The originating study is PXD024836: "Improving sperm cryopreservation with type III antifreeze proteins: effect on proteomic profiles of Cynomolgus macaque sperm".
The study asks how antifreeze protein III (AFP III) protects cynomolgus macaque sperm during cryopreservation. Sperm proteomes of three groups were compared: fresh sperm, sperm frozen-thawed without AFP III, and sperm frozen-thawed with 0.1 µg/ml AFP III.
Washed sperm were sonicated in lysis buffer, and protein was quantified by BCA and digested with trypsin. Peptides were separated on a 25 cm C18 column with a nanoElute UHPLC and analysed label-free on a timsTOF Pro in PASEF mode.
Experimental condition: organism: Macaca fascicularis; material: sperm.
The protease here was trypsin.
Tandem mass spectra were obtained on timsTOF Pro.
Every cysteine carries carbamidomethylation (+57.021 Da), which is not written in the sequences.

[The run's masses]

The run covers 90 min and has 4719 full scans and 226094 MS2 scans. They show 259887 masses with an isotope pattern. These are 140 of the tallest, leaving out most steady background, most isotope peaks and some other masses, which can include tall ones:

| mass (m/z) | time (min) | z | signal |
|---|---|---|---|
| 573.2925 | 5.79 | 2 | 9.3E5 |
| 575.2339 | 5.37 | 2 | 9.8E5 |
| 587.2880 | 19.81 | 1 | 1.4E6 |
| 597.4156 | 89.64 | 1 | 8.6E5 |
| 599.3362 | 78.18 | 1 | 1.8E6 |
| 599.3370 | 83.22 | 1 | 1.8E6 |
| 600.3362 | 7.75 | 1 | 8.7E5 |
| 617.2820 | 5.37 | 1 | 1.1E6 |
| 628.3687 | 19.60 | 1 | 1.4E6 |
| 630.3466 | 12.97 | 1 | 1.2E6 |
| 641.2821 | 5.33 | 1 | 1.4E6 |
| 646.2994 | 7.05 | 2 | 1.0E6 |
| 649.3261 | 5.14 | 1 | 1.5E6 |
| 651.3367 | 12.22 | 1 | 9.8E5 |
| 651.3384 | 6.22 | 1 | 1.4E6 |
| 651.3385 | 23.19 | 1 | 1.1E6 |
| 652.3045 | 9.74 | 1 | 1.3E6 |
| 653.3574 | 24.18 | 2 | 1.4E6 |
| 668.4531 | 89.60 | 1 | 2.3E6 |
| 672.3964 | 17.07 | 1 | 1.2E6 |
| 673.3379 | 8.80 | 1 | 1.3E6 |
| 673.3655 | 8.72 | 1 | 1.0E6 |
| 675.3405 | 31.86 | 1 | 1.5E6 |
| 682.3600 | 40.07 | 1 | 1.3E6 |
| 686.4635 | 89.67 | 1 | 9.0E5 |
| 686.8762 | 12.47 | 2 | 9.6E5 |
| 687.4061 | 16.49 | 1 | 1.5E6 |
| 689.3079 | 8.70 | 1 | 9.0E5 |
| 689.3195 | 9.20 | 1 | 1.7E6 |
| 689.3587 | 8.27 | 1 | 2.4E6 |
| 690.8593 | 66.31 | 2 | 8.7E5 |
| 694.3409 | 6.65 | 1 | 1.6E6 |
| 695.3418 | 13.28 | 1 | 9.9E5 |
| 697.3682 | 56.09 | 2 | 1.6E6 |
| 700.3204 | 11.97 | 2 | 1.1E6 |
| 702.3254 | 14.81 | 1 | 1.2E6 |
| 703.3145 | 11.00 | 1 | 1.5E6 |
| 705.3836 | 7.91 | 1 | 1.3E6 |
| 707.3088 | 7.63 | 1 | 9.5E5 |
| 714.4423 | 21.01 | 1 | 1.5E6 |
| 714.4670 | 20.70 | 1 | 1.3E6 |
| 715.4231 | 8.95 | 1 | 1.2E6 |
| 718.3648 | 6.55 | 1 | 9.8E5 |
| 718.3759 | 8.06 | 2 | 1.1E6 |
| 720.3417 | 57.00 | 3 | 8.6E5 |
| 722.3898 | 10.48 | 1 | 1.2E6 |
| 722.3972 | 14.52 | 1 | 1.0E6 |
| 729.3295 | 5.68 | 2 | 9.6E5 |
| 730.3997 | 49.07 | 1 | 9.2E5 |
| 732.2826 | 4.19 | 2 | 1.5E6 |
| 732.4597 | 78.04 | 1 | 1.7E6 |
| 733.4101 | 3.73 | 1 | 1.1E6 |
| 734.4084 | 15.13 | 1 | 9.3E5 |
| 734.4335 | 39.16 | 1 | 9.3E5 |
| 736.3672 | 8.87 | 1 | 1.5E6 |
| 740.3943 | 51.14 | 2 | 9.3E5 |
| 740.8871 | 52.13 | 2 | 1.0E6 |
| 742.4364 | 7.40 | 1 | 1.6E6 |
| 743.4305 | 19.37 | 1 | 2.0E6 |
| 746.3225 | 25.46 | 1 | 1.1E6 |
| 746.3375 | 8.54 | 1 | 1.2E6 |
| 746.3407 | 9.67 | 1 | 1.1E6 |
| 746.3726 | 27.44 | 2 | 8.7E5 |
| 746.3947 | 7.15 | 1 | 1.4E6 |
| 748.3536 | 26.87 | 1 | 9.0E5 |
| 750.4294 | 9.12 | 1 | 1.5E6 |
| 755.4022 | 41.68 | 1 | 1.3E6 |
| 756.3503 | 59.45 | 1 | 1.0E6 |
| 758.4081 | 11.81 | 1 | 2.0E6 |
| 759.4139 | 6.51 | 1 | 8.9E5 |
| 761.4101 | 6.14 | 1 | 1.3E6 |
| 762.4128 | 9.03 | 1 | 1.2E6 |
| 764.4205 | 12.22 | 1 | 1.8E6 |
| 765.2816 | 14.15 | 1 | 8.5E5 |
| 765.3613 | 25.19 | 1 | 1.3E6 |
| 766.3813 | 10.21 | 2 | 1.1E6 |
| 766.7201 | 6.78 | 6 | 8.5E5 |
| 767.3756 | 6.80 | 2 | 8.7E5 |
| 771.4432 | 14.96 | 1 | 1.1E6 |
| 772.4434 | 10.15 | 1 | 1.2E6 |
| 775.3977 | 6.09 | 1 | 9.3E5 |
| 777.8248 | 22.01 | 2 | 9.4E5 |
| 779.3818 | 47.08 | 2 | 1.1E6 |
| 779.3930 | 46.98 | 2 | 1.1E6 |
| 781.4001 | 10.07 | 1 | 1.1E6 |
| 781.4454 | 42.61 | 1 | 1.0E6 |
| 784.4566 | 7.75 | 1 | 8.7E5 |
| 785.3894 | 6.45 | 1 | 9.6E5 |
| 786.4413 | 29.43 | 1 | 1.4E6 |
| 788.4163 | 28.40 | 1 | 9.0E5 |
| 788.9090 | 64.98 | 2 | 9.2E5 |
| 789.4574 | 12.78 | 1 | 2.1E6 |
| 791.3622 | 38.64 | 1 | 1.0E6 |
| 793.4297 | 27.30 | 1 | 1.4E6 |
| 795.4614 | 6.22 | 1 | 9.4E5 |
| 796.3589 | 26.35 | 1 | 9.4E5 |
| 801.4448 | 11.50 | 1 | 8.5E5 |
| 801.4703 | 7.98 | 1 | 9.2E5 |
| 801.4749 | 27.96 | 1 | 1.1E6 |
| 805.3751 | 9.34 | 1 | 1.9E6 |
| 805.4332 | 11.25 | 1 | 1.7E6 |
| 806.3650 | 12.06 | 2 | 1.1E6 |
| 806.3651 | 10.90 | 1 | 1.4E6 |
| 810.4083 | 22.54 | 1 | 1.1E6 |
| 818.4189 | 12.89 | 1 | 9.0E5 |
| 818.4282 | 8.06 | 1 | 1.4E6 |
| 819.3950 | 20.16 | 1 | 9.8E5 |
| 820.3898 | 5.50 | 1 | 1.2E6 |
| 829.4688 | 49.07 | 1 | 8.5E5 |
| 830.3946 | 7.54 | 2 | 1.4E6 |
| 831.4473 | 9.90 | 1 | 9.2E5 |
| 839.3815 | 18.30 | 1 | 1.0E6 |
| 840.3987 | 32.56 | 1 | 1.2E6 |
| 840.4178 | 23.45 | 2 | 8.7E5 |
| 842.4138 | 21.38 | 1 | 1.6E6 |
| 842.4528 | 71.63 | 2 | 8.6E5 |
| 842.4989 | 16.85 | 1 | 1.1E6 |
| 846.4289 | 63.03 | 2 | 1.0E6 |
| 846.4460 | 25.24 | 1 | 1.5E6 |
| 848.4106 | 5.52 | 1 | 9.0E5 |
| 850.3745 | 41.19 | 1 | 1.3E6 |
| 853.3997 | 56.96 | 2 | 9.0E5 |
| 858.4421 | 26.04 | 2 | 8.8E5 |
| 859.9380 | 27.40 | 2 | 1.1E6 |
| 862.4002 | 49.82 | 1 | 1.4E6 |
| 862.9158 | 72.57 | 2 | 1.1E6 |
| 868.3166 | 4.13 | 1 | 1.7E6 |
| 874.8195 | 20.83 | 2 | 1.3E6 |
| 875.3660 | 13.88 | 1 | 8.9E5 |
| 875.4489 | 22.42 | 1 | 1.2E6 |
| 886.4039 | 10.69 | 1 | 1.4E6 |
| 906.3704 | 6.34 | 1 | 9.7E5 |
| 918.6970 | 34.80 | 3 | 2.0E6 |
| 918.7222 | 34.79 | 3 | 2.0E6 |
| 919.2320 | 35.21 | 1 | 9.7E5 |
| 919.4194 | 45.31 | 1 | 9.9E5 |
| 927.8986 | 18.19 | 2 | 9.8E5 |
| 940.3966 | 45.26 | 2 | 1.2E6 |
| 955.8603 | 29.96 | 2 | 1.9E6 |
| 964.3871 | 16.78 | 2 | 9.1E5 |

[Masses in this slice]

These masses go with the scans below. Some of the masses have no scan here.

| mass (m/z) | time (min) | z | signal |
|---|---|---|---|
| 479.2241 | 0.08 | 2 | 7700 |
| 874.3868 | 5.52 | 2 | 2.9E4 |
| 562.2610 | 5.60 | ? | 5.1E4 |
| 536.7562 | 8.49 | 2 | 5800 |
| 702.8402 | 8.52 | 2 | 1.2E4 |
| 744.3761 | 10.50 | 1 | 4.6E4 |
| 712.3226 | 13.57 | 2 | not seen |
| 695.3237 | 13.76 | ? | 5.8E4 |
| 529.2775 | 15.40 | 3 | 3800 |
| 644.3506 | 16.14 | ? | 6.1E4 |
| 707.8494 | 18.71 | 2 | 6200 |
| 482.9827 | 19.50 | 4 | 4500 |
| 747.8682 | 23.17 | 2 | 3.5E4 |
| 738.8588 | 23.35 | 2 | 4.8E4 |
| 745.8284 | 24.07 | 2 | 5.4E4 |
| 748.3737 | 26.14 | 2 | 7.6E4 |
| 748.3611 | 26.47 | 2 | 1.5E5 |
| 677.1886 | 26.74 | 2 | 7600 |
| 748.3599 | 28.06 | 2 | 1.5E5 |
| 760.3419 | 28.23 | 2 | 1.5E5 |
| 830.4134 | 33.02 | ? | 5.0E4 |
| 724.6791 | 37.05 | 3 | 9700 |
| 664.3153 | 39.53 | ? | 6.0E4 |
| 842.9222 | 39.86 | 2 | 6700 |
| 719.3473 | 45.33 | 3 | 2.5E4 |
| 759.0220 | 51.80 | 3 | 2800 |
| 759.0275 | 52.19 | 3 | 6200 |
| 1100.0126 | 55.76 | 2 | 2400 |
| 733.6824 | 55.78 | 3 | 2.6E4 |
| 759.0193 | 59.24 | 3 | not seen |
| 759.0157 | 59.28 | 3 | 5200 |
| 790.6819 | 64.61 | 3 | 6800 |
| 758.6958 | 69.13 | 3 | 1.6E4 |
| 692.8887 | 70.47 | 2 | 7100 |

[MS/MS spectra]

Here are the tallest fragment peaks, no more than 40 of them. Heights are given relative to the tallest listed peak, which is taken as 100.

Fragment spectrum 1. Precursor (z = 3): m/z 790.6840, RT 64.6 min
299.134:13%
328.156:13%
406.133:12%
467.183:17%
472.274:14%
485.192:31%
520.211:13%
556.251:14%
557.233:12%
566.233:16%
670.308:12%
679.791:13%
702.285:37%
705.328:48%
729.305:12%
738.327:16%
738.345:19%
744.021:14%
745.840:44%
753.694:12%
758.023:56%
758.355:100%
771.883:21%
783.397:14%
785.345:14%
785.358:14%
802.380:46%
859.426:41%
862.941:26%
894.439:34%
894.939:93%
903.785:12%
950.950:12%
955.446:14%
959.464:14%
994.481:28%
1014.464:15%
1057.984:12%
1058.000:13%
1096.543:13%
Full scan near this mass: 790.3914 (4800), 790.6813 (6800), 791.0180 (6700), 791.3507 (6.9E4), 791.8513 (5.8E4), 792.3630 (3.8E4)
Proposed peptide: GTGS(ph)AEALLQNAYQAIHNEM(ox)R (60%); else GT(ph)GSAEALLQNAYQAIHNEM(ox)R (15%)
Assigned peaks (best match): 485.19 -> b6-H3PO4 | 702.29 -> y5 | 745.84 -> y12++ | 758.02 -> precursor-H3PO4+++ | 758.36 -> precursor-H3PO4+++ M+1 | 802.38 -> y13++ | 894.44 -> y15++ | 994.48 -> y17++ | 1014.46 -> y8

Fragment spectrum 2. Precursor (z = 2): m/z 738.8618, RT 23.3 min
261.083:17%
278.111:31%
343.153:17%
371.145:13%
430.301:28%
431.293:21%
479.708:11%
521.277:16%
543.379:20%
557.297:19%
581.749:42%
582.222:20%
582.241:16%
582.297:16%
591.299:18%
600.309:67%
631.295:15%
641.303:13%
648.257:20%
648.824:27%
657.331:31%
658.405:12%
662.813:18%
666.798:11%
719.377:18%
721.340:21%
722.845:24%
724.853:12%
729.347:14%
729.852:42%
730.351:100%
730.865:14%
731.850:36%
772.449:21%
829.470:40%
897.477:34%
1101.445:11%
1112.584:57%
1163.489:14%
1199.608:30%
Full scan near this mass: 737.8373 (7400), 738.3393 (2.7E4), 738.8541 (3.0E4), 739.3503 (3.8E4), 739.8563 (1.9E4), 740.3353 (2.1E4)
Proposed peptide: YNSAT(-h2o)EGNDIALVK (55%); else YNSATE(-h2o)GNDIALVK (30%)
Assigned peaks (best match): 261.08 -> b2-NH3 | 278.11 -> b2 | 430.30 -> y4 | 521.28 -> y10++ | 543.38 -> y5 | 600.31 -> y12++ | 648.26 -> b6 | 648.82 -> y13-NH3++ | 657.33 -> y13++ | 658.41 -> y6 | 729.85 -> precursor-H2O++ | 730.35 -> precursor-NH3++ | 772.45 -> y7 | 829.47 -> y8 | 1101.45 -> b11-NH3 | 1112.58 -> y11 | 1199.61 -> y12

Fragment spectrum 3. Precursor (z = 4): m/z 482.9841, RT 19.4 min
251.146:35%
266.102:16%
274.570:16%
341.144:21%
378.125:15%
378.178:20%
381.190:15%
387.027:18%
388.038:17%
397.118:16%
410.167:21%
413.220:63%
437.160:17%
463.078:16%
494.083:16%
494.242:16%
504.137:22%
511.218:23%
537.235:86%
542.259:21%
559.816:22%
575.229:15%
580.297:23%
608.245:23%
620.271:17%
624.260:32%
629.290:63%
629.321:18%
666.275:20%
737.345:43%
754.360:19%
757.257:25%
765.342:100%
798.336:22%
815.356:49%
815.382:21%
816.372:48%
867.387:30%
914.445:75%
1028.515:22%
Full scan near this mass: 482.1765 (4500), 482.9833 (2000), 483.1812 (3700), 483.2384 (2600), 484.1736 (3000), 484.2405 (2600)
Proposed peptide: HLGNDEVHIVWSEHTR (99%)
Assigned peaks: 251.15 -> b2 | 413.22 -> y3 | 537.24 -> b5 | 542.26 -> y4 | 629.29 -> y5 | 666.28 -> b6 | 737.35 -> a7 | 754.36 -> y12++ | 765.34 -> b7 | 798.34 -> y6-NH3 | 914.45 -> y7

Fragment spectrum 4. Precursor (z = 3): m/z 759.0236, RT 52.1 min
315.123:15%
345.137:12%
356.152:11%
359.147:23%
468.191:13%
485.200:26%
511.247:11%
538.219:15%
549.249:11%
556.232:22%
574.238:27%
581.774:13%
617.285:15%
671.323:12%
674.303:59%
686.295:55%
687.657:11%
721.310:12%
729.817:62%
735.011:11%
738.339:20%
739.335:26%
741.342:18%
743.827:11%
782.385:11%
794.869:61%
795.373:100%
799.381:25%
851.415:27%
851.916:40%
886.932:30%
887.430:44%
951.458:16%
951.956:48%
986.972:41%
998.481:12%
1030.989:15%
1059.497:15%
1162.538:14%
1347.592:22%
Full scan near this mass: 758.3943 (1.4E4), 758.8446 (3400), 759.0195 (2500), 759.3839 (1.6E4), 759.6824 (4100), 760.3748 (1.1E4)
Proposed peptide: GTGSAEALLQNAYQ(deam)AIHNEMR (60%); else GTGSAEALLQN(deam)AYQAIHNEMR (25%)
Assigned peaks (best match): 345.14 -> internal-GSAE | 356.15 -> b5-H2O | 485.20 -> b6-H2O | 549.25 -> y4 | 556.23 -> b7-H2O | 574.24 -> b7 | 581.77 -> y9++ | 617.29 -> y10++ | 674.30 -> y11++ | 686.30 -> y5 | 729.82 -> y12-NH3++ | 738.34 -> y12++ | 782.39 -> b9-H2O | 794.87 -> y13++ | 795.37 -> y13++ M+1 | 799.38 -> y6 | 851.42 -> y14++ | 851.92 -> y14++ M+1 | 886.93 -> y15++ | 887.43 -> y15++ M+1 | 951.46 -> y16++ | 986.97 -> y17++ | 1162.54 -> y9 | 1347.59 -> y11

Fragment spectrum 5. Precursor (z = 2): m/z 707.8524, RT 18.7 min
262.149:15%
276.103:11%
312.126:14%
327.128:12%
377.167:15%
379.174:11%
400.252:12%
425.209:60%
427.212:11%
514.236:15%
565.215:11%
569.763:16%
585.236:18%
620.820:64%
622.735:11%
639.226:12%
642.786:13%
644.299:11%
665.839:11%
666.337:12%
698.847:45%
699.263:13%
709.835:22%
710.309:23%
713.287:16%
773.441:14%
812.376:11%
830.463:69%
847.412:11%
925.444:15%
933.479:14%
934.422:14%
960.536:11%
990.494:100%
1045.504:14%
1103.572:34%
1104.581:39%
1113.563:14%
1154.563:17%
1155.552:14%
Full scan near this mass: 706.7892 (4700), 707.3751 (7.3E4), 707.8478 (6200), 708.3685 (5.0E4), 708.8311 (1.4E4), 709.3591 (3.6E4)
Proposed peptide: SSHLCGAVLIDSR (99%)
Assigned peaks: 262.15 -> y2 | 312.13 -> b3 | 377.17 -> y3 | 425.21 -> b4 | 585.24 -> b5 | 620.82 -> y11++ | 698.85 -> precursor-H2O++ | 713.29 -> b7 | 773.44 -> y7 | 830.46 -> y8 | 925.44 -> b9 | 990.49 -> y9 | 1103.57 -> y10 | 1104.58 -> y10 M+1

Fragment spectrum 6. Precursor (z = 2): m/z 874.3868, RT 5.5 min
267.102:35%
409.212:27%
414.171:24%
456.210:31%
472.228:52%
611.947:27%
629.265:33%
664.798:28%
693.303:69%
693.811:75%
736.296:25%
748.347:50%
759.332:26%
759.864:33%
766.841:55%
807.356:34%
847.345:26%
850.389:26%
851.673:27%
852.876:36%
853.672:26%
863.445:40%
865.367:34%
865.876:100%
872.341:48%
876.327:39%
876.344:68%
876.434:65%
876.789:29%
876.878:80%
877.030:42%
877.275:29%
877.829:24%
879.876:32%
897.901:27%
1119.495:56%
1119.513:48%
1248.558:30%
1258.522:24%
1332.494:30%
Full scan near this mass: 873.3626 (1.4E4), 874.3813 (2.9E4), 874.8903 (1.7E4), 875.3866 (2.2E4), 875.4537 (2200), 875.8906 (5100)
Proposed peptide: TNFHENEKEEESVR (90%)
Assigned peaks: 414.17 -> internal-FHE | 629.27 -> b5 | 693.30 -> y11++ | 693.81 -> y11++ M+1 | 748.35 -> y6 | 766.84 -> y12++ | 865.88 -> precursor-NH3++ | 872.34 -> b7 | 876.43 -> y7 | 1119.51 -> y9 | 1248.56 -> y10 | 1258.52 -> b10

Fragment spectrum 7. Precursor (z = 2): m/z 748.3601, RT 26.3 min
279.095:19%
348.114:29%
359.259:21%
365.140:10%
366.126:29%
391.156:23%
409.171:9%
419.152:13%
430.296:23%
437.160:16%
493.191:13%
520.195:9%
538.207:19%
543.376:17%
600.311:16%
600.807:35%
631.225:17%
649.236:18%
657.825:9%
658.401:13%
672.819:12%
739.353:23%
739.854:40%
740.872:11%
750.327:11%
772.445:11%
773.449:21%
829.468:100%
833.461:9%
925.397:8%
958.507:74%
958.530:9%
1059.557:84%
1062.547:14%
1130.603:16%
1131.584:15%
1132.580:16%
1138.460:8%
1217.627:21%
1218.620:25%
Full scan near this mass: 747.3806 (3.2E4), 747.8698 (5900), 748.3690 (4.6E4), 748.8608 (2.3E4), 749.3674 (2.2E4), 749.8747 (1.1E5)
Proposed peptide: YN(deam)SATEGNDIALVK (95%)
Assigned peaks: 279.10 -> b2 | 348.11 -> b3-H2O | 359.26 -> y3 | 366.13 -> b3 | 419.15 -> b4-H2O | 430.30 -> y4 | 437.16 -> b4 | 520.20 -> b5-H2O | 538.21 -> b5 | 543.38 -> y5 | 600.31 -> y12-H2O++ | 600.81 -> y12-NH3++ | 649.24 -> b6-H2O | 657.83 -> y13-H2O++ | 658.40 -> y6 | 739.35 -> precursor-H2O++ | 739.85 -> precursor-NH3++ | 772.45 -> y7 | 829.47 -> y8 | 958.53 -> y9 | 1059.56 -> y10 | 1130.60 -> y11 | 1217.63 -> y12

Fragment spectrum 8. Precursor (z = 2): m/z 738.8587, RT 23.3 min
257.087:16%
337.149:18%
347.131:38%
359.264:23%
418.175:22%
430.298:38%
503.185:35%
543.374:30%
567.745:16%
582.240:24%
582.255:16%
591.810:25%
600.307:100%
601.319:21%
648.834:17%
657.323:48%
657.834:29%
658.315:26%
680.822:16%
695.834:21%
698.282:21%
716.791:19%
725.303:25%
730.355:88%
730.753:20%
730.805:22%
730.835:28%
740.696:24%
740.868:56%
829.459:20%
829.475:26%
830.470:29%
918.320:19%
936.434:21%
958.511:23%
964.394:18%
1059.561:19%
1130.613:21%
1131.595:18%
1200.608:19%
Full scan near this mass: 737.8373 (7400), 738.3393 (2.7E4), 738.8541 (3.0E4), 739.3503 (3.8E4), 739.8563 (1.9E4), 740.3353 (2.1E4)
Against scan 7, this peptide measures about 19.00 Da lighter. Recurring here: scan 7's y3, y4, y5, y8, y9, y10 and y11. Moved by the same mass: scan 7's b3 to 347.13.
Proposed peptide: YNS(-h2o)ATEGNDIALVK (85%)
Assigned peaks: 347.13 -> b3 | 359.26 -> y3 | 418.18 -> b4 | 430.30 -> y4 | 543.37 -> y5 | 591.81 -> y12-NH3++ | 600.31 -> y12++ | 648.83 -> y13-NH3++ | 657.32 -> y13++ | 730.36 -> precursor-NH3++ | 829.48 -> y8 | 958.51 -> y9 | 1059.56 -> y10 | 1130.61 -> y11

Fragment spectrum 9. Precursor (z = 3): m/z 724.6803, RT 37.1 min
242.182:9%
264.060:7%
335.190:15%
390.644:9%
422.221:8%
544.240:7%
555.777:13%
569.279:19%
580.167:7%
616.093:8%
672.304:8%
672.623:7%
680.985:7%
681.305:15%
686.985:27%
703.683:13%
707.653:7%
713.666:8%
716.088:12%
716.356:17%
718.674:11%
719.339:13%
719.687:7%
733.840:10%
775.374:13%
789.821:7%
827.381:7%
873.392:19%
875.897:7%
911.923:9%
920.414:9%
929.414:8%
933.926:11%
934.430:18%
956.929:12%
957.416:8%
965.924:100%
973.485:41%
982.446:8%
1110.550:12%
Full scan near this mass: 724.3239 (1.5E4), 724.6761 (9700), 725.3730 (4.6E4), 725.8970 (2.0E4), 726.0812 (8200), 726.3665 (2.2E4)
Proposed peptide: LKGEMM(ox)DLQHGSLFFSTSK (45%); else LKGEM(ox)MDLQHGSLFFSTSK (45%)
Assigned peaks (best match): 242.18 -> b2 | 335.19 -> y3 | 422.22 -> y4 | 555.78 -> y10++ | 672.30 -> b12++ | 686.99 -> y18+++ | 716.36 -> y6 | 718.67 -> precursor-H2O+++ | 933.93 -> y17-CH4SO++ | 934.43 -> b8 | 956.93 -> y17-H2O++ | 957.42 -> y17-NH3++ | 965.92 -> y17++ | 973.49 -> y9 | 1110.55 -> y10

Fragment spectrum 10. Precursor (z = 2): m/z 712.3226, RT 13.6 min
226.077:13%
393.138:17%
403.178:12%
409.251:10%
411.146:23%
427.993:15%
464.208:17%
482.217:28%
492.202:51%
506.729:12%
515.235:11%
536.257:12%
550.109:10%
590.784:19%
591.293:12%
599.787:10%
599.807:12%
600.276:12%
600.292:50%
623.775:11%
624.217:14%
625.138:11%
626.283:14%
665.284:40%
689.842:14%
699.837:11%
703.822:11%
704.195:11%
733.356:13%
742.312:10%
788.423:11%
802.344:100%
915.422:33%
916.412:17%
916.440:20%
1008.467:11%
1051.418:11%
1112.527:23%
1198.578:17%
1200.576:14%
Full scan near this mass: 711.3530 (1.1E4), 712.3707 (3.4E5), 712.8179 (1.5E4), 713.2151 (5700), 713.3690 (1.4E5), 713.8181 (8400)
Proposed peptide: QD(-h2o)PSVLHTEEMR (35%)
Assigned peaks: 226.08 -> b2 | 393.14 -> b4-NH3 | 492.20 -> b5-NH3 | 590.78 -> y10-H2O++ | 591.29 -> y10-NH3++ | 599.81 -> y10++ | 665.28 -> y5 | 703.82 -> precursor-NH3++ | 802.34 -> y6 | 915.42 -> y7 | 1198.58 -> y10

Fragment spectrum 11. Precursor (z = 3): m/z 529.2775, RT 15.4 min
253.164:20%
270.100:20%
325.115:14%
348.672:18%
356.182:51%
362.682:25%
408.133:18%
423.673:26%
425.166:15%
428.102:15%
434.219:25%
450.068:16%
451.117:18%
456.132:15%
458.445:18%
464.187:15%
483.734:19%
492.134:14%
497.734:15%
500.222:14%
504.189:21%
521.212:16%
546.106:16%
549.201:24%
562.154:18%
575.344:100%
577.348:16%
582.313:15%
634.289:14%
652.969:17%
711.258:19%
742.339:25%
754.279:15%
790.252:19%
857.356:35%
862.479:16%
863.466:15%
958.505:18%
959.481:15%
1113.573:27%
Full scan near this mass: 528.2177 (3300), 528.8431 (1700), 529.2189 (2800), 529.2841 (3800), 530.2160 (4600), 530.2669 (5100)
Proposed peptide: HVHVHNTWSSILR (90%)
Assigned peaks: 356.18 -> b3-H2O | 362.68 -> b6++ | 497.73 -> b8-NH3++ | 575.34 -> y5 | 862.48 -> y7 | 958.51 -> y8-H2O | 959.48 -> y8-NH3 | 1113.57 -> y9

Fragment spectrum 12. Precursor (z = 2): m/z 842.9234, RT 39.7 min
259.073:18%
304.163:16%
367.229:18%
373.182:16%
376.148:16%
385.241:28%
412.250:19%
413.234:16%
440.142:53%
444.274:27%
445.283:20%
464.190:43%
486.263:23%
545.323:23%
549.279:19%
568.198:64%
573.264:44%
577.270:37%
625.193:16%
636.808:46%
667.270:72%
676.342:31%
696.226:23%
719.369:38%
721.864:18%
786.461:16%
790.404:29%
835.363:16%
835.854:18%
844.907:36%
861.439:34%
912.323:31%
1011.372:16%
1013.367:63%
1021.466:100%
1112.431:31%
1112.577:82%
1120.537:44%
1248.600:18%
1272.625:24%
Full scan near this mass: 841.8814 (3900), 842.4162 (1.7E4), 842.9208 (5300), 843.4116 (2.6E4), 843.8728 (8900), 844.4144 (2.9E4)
Proposed peptide: ELGICPNDAAVTPISK (90%)
Assigned peaks: 385.24 -> a4 | 413.23 -> b4 | 444.27 -> y4 | 545.32 -> y5 | 573.26 -> b5 | 636.81 -> y12++ | 721.86 -> y14++ | 786.46 -> y8 | 1112.58 -> y11

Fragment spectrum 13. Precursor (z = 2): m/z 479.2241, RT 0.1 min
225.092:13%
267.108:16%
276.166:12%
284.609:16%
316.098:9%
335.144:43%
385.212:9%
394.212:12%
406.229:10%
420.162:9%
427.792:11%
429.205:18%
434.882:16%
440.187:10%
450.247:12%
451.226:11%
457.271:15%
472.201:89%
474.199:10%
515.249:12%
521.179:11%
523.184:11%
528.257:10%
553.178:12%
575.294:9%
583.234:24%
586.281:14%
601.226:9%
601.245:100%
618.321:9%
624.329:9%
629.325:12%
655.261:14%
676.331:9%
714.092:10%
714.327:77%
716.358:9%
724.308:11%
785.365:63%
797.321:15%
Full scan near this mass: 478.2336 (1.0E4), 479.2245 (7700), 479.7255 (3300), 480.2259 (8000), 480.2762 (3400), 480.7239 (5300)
Proposed peptide: TAALEHCR (99%)
Assigned peaks: 267.11 -> internal-EH | 335.14 -> y2 | 451.23 -> internal-ALEH | 472.20 -> y3 | 583.23 -> y4-H2O | 601.25 -> y4 | 714.33 -> y5 | 785.37 -> y6

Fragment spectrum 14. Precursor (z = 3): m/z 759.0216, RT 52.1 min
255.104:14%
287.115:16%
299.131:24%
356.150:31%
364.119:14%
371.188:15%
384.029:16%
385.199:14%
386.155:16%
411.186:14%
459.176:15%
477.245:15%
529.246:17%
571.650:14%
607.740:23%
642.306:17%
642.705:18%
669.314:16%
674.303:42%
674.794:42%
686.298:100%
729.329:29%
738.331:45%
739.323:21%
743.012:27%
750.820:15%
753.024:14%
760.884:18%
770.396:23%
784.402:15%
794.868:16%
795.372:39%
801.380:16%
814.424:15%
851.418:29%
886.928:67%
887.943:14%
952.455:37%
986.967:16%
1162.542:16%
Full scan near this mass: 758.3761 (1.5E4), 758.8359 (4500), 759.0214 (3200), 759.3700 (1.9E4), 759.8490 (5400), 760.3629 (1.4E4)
Proposed peptide: GTGSAEALLQN(deam)AYQAIHNEMR (55%); else GTGSAEALLQNAYQ(deam)AIHNEMR (30%)
Assigned peaks (best match): 356.15 -> b5-H2O | 669.31 -> b8-H2O | 674.30 -> y11++ | 686.30 -> y5 | 729.33 -> y12-H2O++ | 738.33 -> y12++ | 753.02 -> precursor-H2O+++ | 794.87 -> y13++ | 851.42 -> y14++ | 886.93 -> y15++ | 986.97 -> y17++

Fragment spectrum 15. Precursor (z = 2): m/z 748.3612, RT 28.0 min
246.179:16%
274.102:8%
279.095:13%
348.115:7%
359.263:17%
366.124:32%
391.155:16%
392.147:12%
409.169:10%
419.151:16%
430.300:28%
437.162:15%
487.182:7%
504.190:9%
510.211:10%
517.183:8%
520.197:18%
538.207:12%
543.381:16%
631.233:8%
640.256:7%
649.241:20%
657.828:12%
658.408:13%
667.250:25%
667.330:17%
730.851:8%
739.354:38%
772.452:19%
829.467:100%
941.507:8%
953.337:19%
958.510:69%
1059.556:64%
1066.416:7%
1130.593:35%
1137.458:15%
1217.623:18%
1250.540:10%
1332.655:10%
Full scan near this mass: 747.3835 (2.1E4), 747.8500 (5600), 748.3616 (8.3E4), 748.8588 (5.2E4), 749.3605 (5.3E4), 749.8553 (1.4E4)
Same precursor as scan 7, but 2 min later. Recurring here: that scan's y5, y6, y7, y8, y9, y10, y11 and y12.
Proposed peptide: YN(deam)SATEGNDIALVK (98%)
Assigned peaks: 246.18 -> y2 | 274.10 -> internal-N(deam)SA | 279.10 -> b2 | 348.12 -> b3-H2O | 359.26 -> y3 | 366.12 -> b3 | 409.17 -> a4 | 419.15 -> b4-H2O | 430.30 -> y4 | 437.16 -> b4 | 510.21 -> a5 | 520.20 -> b5-H2O | 538.21 -> b5 | 543.38 -> y5 | 649.24 -> b6-H2O | 657.83 -> y13-H2O++ | 658.41 -> y6 | 667.25 -> b6 | 739.35 -> precursor-H2O++ | 772.45 -> y7 | 829.47 -> y8 | 953.34 -> b9 | 958.51 -> y9 | 1059.56 -> y10 | 1066.42 -> b10 | 1130.59 -> y11 | 1137.46 -> b11 | 1217.62 -> y12 | 1250.54 -> b12 | 1332.66 -> y13

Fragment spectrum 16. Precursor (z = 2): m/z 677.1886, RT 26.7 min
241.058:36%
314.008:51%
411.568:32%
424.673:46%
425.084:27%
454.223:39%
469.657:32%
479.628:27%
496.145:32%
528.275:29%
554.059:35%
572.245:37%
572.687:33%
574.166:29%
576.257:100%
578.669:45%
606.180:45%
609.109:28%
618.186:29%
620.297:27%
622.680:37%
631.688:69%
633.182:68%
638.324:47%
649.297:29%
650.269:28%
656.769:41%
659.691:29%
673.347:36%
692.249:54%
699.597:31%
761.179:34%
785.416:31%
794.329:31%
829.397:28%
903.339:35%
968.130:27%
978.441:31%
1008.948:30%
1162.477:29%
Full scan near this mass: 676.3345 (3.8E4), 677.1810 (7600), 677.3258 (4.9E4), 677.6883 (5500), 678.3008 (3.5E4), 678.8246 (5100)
Proposed peptide: unidentified

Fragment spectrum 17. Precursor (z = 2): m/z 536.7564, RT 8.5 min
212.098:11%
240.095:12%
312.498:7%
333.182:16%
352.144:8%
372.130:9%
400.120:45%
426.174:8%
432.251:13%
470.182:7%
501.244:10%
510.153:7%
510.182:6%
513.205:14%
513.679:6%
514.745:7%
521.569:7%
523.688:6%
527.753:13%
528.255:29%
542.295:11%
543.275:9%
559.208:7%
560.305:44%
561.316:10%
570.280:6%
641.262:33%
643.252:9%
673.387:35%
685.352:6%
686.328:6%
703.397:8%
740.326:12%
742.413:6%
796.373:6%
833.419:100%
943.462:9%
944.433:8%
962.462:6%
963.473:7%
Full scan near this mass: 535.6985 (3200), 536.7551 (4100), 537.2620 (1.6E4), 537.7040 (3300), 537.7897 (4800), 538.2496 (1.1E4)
Proposed peptide: QE(-h2o)CLQVTGR (80%)
Assigned peaks: 212.10 -> a2 | 240.10 -> b2 | 333.18 -> y3 | 372.13 -> a3 | 400.12 -> b3 | 432.25 -> y4 | 501.24 -> internal-CLQV | 513.21 -> b4 | 527.75 -> precursor-H2O++ | 542.30 -> y5-H2O | 543.28 -> y5-NH3 | 560.31 -> y5 | 641.26 -> b5 | 673.39 -> y6 | 740.33 -> b6 | 833.42 -> y7 | 944.43 -> y8

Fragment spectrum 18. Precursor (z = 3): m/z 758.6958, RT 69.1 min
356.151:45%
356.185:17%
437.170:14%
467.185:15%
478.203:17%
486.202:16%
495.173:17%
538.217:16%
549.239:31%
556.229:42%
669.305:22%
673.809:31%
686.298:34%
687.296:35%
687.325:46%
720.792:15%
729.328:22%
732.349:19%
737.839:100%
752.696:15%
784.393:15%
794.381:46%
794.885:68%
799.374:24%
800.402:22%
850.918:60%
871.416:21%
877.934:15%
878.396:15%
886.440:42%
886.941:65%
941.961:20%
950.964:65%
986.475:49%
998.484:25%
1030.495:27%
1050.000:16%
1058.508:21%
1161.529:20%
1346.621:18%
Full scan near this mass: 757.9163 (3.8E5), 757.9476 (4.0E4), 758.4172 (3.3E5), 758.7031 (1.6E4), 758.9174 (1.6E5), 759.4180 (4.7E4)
Proposed peptide: GTGSAEALLQNAYQAIHNEMR (99%)
Assigned peaks: 356.15 -> b5-H2O | 549.24 -> y4 | 556.23 -> b7-H2O | 669.31 -> b8-H2O | 673.81 -> y11++ | 686.30 -> y5 | 687.33 -> b8 | 729.33 -> y12-NH3++ | 737.84 -> y12++ | 752.70 -> precursor-H2O+++ | 794.38 -> y13++ | 794.89 -> y13++ M+1 | 799.37 -> y6 | 800.40 -> b9 | 850.92 -> y14++ | 877.93 -> y15-NH3++ | 886.44 -> y15++ | 886.94 -> y15++ M+1 | 941.96 -> y16-H2O++ | 950.96 -> y16++ | 986.48 -> y17++ | 998.48 -> y8 | 1050.00 -> y19-NH3++ | 1058.51 -> y19++ | 1161.53 -> y9 | 1346.62 -> y11

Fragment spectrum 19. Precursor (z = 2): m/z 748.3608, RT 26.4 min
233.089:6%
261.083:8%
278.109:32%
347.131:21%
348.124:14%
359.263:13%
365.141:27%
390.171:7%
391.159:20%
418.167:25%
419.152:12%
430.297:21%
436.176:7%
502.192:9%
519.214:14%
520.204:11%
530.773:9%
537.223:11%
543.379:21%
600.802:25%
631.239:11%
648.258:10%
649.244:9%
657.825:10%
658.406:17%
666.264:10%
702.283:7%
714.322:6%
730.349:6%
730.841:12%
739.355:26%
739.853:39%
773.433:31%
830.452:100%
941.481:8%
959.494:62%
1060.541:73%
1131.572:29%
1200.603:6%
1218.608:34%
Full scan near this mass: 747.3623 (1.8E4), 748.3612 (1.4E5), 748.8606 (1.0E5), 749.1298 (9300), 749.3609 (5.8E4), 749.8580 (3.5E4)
The same precursor as scan 15, but 2 min earlier. A modification may sit on another residue here, which would move the fragments between the two sites. Recurring here: scan 15's y3, y4, y5 and y6.
Proposed peptide: YNSATEGN(deam)DIALVK (99%)
Assigned peaks: 261.08 -> b2-NH3 | 278.11 -> b2 | 347.13 -> b3-H2O | 359.26 -> y3 | 365.14 -> b3 | 418.17 -> b4-H2O | 419.15 -> b4-NH3 | 430.30 -> y4 | 436.18 -> b4 | 519.21 -> b5-H2O | 520.20 -> b5-NH3 | 530.77 -> y10++ | 537.22 -> b5 | 543.38 -> y5 | 600.80 -> y12-H2O++ | 648.26 -> b6-H2O | 649.24 -> b6-NH3 | 657.83 -> y13-H2O++ | 658.41 -> y6 | 666.26 -> b6 | 739.36 -> precursor-H2O++ | 739.85 -> precursor-NH3++ | 773.43 -> y7 | 830.45 -> y8 | 941.48 -> y9-H2O | 959.49 -> y9 | 1060.54 -> y10 | 1131.57 -> y11 | 1200.60 -> y12-H2O | 1218.61 -> y12

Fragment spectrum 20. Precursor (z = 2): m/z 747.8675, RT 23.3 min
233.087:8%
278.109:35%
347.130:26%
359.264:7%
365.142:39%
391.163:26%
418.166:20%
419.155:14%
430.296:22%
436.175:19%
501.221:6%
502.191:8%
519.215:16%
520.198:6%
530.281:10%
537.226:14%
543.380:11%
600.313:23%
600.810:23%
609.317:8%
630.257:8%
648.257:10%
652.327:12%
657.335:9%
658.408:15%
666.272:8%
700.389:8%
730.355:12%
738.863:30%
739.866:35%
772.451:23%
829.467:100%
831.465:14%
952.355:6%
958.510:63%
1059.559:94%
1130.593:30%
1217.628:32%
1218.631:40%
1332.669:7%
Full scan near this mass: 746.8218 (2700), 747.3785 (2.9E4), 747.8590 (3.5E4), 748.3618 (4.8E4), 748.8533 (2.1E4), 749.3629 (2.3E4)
Compared with scan 7, this peptide measures about 0.99 Da lighter. Shared peaks include that scan's y5, y6, y7, y8, y9, y10, y11 and y12. Moved by the same mass: scan 7's b2 to 278.11, b3 to 365.14, b4 to 436.18, b5 to 537.23.
Proposed peptide: YNSATEGNDIALVK (99%)
Assigned peaks: 278.11 -> b2 | 347.13 -> b3-H2O | 359.26 -> y3 | 365.14 -> b3 | 418.17 -> b4-H2O | 419.16 -> b4-NH3 | 430.30 -> y4 | 436.18 -> b4 | 519.22 -> b5-H2O | 520.20 -> b5-NH3 | 530.28 -> y10++ | 537.23 -> b5 | 543.38 -> y5 | 600.31 -> y12-H2O++ | 600.81 -> y12-NH3++ | 609.32 -> y12++ | 648.26 -> b6-H2O | 657.34 -> y13-H2O++ | 658.41 -> y6 | 666.27 -> b6 | 738.86 -> precursor-H2O++ | 772.45 -> y7 | 829.47 -> y8 | 952.36 -> b9 | 958.51 -> y9 | 1059.56 -> y10 | 1130.59 -> y11 | 1217.63 -> y12 | 1218.63 -> y12 M+1

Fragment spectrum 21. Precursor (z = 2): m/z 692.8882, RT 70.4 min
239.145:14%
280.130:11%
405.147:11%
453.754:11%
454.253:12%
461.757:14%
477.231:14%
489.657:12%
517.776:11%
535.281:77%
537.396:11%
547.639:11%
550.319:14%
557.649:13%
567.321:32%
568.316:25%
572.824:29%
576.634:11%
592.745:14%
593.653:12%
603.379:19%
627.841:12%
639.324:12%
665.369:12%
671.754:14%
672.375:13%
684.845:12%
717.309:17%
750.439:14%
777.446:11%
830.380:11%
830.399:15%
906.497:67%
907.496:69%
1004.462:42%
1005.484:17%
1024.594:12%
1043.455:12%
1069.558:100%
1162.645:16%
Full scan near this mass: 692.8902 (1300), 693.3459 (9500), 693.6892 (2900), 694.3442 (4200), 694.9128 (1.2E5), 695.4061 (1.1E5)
Proposed peptide: VRPVDPIEYLAL (55%)
Assigned peaks: 239.15 -> b2-NH3 | 453.75 -> b8++ | 477.23 -> internal-EYLA | 535.28 -> b9++ | 567.32 -> b5 | 777.45 -> b7 | 906.50 -> b8 | 907.50 -> b8 M+1 | 1069.56 -> b9

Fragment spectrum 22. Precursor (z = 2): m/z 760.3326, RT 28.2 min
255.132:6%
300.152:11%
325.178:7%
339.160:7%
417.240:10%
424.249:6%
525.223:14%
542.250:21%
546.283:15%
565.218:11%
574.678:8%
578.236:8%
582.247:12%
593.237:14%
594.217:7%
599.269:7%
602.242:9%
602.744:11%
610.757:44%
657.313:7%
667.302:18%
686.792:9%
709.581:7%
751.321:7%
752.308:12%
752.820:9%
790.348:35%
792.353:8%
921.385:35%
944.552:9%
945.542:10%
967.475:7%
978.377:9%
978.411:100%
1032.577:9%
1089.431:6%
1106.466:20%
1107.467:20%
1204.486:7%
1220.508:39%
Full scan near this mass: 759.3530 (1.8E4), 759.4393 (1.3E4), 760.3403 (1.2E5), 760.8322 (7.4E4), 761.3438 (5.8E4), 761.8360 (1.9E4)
Proposed peptide: DAINQGMDEELER (99%)
Assigned peaks: 300.15 -> b3 | 417.24 -> y3 | 525.22 -> b5-NH3 | 542.25 -> b5 | 546.28 -> y4 | 582.25 -> b6-NH3 | 599.27 -> b6 | 602.24 -> y10-NH3++ | 602.74 -> y10-NH3++ M+1 | 610.76 -> y10++ | 657.31 -> y5-H2O | 667.30 -> y11++ | 751.32 -> precursor-H2O++ | 790.35 -> y6 | 921.39 -> y7 | 978.41 -> y8 | 1089.43 -> y9-NH3 | 1106.47 -> y9 | 1107.47 -> y9 M+1 | 1220.51 -> y10

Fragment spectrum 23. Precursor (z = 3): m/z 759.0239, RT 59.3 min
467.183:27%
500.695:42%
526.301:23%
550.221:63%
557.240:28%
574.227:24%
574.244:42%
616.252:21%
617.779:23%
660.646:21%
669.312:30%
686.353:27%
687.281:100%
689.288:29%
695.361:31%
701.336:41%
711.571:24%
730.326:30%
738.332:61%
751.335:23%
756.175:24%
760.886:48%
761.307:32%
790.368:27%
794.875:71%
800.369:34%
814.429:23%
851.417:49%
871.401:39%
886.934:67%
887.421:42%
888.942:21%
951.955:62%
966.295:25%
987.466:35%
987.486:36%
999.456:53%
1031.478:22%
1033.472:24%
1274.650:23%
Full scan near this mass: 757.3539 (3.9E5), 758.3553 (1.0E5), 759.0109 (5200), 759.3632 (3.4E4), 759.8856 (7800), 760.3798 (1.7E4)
Against scan 18, this peptide measures about 0.98 Da heavier. Shifted by that mass, divided by the ion's charge: scan 18's y4 to 550.22, y5 to 687.28, y6 to 800.37, y8 to 999.46, y12++ to 738.33.
Proposed peptide: GTGSAEALLQNAYQAIHN(deam)EMR (85%)
Assigned peaks: 550.22 -> y4 | 574.24 -> b7 | 669.31 -> b8-H2O | 687.28 -> y5 | 738.33 -> y12++ | 794.88 -> y13++ | 800.37 -> y6 | 851.42 -> y14++ | 871.40 -> y7 | 886.93 -> y15++ | 999.46 -> y8

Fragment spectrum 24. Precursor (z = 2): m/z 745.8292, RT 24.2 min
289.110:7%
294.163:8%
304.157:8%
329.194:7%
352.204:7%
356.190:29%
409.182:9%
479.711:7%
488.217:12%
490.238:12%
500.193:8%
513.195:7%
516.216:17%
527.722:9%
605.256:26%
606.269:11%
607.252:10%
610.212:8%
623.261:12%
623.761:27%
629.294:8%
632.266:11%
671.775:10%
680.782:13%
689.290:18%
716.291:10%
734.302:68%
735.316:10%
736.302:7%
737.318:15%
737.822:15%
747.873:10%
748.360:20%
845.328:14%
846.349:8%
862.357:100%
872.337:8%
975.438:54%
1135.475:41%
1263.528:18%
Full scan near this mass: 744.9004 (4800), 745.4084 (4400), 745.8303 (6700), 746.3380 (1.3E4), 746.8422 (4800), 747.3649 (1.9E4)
Proposed peptide: INQCLQEDWER (99%)
Assigned peaks: 304.16 -> y2 | 356.19 -> b3 | 479.71 -> y7-NH3++ | 488.22 -> y7++ | 490.24 -> y3 | 516.22 -> b4 | 605.26 -> y4 | 623.26 -> y9-H2O++ | 623.76 -> y9-NH3++ | 629.29 -> b5 | 632.27 -> y9++ | 680.78 -> y10-NH3++ | 689.29 -> y10++ | 716.29 -> y5-H2O | 734.30 -> y5 | 737.32 -> precursor-NH3++ | 737.82 -> precursor-NH3++ M+1 | 845.33 -> y6-NH3 | 862.36 -> y6 | 975.44 -> y7 | 1135.48 -> y8 | 1263.53 -> y9

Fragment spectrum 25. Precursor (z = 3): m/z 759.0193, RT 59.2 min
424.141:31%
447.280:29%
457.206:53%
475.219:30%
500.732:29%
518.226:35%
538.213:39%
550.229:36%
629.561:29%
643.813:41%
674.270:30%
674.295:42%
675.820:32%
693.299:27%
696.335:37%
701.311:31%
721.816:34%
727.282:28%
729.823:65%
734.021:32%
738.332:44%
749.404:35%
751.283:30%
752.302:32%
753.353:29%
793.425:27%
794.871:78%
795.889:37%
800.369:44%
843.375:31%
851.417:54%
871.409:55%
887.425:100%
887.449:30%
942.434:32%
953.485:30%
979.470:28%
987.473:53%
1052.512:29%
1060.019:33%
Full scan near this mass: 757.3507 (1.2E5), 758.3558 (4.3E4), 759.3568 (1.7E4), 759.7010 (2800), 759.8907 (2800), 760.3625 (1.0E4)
Same precursor as scan 23 and at about the same time. Recurring here: that scan's y4, y6, y7, y12++, y13++ and y14++.
Proposed peptide: GTGSAEALLQNAYQAIHN(deam)EMR (85%)
Assigned peaks: 550.23 -> y4 | 729.82 -> y12-NH3++ | 738.33 -> y12++ | 753.35 -> precursor-NH3+++ | 794.87 -> y13++ | 800.37 -> y6 | 851.42 -> y14++ | 871.41 -> y7

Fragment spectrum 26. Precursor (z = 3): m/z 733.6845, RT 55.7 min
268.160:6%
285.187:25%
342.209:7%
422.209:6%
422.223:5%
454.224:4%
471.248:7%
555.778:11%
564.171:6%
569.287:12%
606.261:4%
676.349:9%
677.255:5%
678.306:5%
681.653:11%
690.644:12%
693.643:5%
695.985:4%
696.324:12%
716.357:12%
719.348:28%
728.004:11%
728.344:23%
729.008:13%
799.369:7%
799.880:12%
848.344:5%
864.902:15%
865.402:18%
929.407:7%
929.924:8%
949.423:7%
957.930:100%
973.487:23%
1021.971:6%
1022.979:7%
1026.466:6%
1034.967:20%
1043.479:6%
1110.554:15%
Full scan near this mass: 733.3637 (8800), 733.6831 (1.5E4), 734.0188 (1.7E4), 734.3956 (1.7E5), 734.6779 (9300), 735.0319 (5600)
Proposed peptide: LK(carb)GEMMDLQHGSLFFSTSK (90%)
Assigned peaks: 268.16 -> b2-NH3 | 285.19 -> b2 | 342.21 -> b3 | 422.22 -> y4 | 454.22 -> b4-NH3 | 471.25 -> b4 | 555.78 -> y10++ | 569.29 -> y5 | 676.35 -> y12++ | 695.99 -> y18+++ | 716.36 -> y6 | 728.00 -> precursor-NH3+++ | 728.34 -> precursor-NH3+++ M+1 | 799.37 -> y14++ | 848.34 -> b7 | 864.90 -> y15++ | 865.40 -> y15++ M+1 | 929.41 -> y16++ | 949.42 -> y17-NH3++ | 957.93 -> y17++ | 973.49 -> y9 | 1034.97 -> y18-NH3++ | 1043.48 -> y18++ | 1110.55 -> y10

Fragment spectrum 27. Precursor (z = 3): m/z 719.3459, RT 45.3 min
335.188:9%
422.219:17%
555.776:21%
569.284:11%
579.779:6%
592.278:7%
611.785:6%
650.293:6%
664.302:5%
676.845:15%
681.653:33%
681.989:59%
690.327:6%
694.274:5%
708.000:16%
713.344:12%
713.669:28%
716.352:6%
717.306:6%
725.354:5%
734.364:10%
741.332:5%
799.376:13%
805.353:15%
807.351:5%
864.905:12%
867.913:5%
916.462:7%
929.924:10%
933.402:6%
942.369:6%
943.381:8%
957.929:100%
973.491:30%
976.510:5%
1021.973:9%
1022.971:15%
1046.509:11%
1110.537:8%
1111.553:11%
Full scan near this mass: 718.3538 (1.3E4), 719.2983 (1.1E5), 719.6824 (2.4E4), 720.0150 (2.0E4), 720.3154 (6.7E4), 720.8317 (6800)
Relative to scan 26, the neutral mass is about 43.02 Da lighter. Shared peaks include that scan's y5, y6, y9, y10, y10++, y14++, y15++ and y17++. Moved by the same mass, divided by the ion's charge: scan 26's y18++ to 1021.97, y18+++ to 681.65.
Proposed peptide: LKGEMMDLQHGSLFFSTSK (99%)
Assigned peaks: 335.19 -> y3 | 422.22 -> y4 | 555.78 -> y10++ | 569.28 -> y5 | 592.28 -> b10++ | 611.79 -> b11-H2O++ | 664.30 -> b12++ | 681.65 -> y18+++ | 681.99 -> y18+++ M+1 | 690.33 -> b6 | 713.34 -> precursor-H2O+++ | 713.67 -> precursor-NH3+++ | 716.35 -> y6 | 725.35 -> y13-NH3++ | 799.38 -> y14++ | 805.35 -> b7 | 864.91 -> y15++ | 867.91 -> b15++ | 916.46 -> y8 | 957.93 -> y17++ | 973.49 -> y9 | 1021.97 -> y18++ | 1046.51 -> b9 | 1110.54 -> y10

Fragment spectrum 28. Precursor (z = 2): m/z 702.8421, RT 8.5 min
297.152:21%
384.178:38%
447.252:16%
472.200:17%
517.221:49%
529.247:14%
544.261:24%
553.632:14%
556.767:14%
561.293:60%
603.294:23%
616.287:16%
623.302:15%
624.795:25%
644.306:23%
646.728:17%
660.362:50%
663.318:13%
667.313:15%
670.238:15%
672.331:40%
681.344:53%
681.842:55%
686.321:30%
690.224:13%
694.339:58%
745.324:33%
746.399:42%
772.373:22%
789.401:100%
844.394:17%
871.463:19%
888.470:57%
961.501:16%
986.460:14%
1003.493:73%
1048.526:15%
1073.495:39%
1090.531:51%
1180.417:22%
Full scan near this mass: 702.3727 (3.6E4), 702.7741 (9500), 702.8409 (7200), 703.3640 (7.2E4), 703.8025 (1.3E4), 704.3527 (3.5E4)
Proposed peptide: VGGTSDVEVNEK(carb)K (85%)
Assigned peaks: 297.15 -> b4-H2O | 447.25 -> y3 | 472.20 -> internal-EVNE | 517.22 -> b6 | 544.26 -> y4-NH3 | 561.29 -> y4 | 616.29 -> b7 | 624.80 -> y11++ | 644.31 -> y12-H2O++ | 660.36 -> y5 | 745.32 -> b8 | 772.37 -> y6-NH3 | 789.40 -> y6 | 844.39 -> b9 | 888.47 -> y7 | 986.46 -> y8-NH3 | 1003.49 -> y8 | 1073.50 -> y9-NH3 | 1090.53 -> y9

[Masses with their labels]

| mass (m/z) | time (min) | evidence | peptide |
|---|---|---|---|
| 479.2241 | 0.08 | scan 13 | TAALEHCR |
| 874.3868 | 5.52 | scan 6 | TNFHENEKEEESVR |
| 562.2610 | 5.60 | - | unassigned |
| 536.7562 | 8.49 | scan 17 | QE(-h2o)CLQVTGR (uncertain) |
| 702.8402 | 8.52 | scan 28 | VGGTSDVEVNEK(carb)K |
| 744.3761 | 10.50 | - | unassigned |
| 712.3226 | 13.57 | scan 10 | QD(-h2o)PSVLHTEEMR (only a guess) |
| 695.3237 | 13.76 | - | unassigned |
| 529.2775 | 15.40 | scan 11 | HVHVHNTWSSILR |
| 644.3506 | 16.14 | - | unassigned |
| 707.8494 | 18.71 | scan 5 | SSHLCGAVLIDSR |
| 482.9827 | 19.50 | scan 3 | HLGNDEVHIVWSEHTR |
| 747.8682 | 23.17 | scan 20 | YNSATEGNDIALVK |
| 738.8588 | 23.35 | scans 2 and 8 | YNS(-h2o)ATEGNDIALVK |
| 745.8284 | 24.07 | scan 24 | INQCLQEDWER |
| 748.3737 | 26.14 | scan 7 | YN(deam)SATEGNDIALVK |
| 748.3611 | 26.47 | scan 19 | YNSATEGN(deam)DIALVK |
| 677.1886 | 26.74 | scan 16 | unassigned |
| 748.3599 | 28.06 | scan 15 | YN(deam)SATEGNDIALVK |
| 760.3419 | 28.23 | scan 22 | DAINQGMDEELER |
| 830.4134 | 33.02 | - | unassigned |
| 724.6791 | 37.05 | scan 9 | LKGEMM(ox)DLQHGSLFFSTSK (site uncertain) |
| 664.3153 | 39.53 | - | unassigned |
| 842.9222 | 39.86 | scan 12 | ELGICPNDAAVTPISK |
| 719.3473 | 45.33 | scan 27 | LKGEMMDLQHGSLFFSTSK |
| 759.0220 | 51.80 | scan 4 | GTGSAEALLQNAYQ(deam)AIHNEMR (uncertain) |
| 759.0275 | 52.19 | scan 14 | GTGSAEALLQN(deam)AYQAIHNEMR (site uncertain) |
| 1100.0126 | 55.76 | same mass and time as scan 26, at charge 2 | LK(carb)GEMMDLQHGSLFFSTSK |
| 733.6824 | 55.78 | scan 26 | LK(carb)GEMMDLQHGSLFFSTSK |
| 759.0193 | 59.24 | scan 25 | GTGSAEALLQNAYQAIHN(deam)EMR |
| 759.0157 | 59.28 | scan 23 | GTGSAEALLQNAYQAIHN(deam)EMR |
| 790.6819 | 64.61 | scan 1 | GTGS(ph)AEALLQNAYQAIHNEM(ox)R (uncertain) |
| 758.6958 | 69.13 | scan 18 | GTGSAEALLQNAYQAIHNEMR |
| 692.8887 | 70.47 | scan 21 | VRPVDPIEYLAL (uncertain) |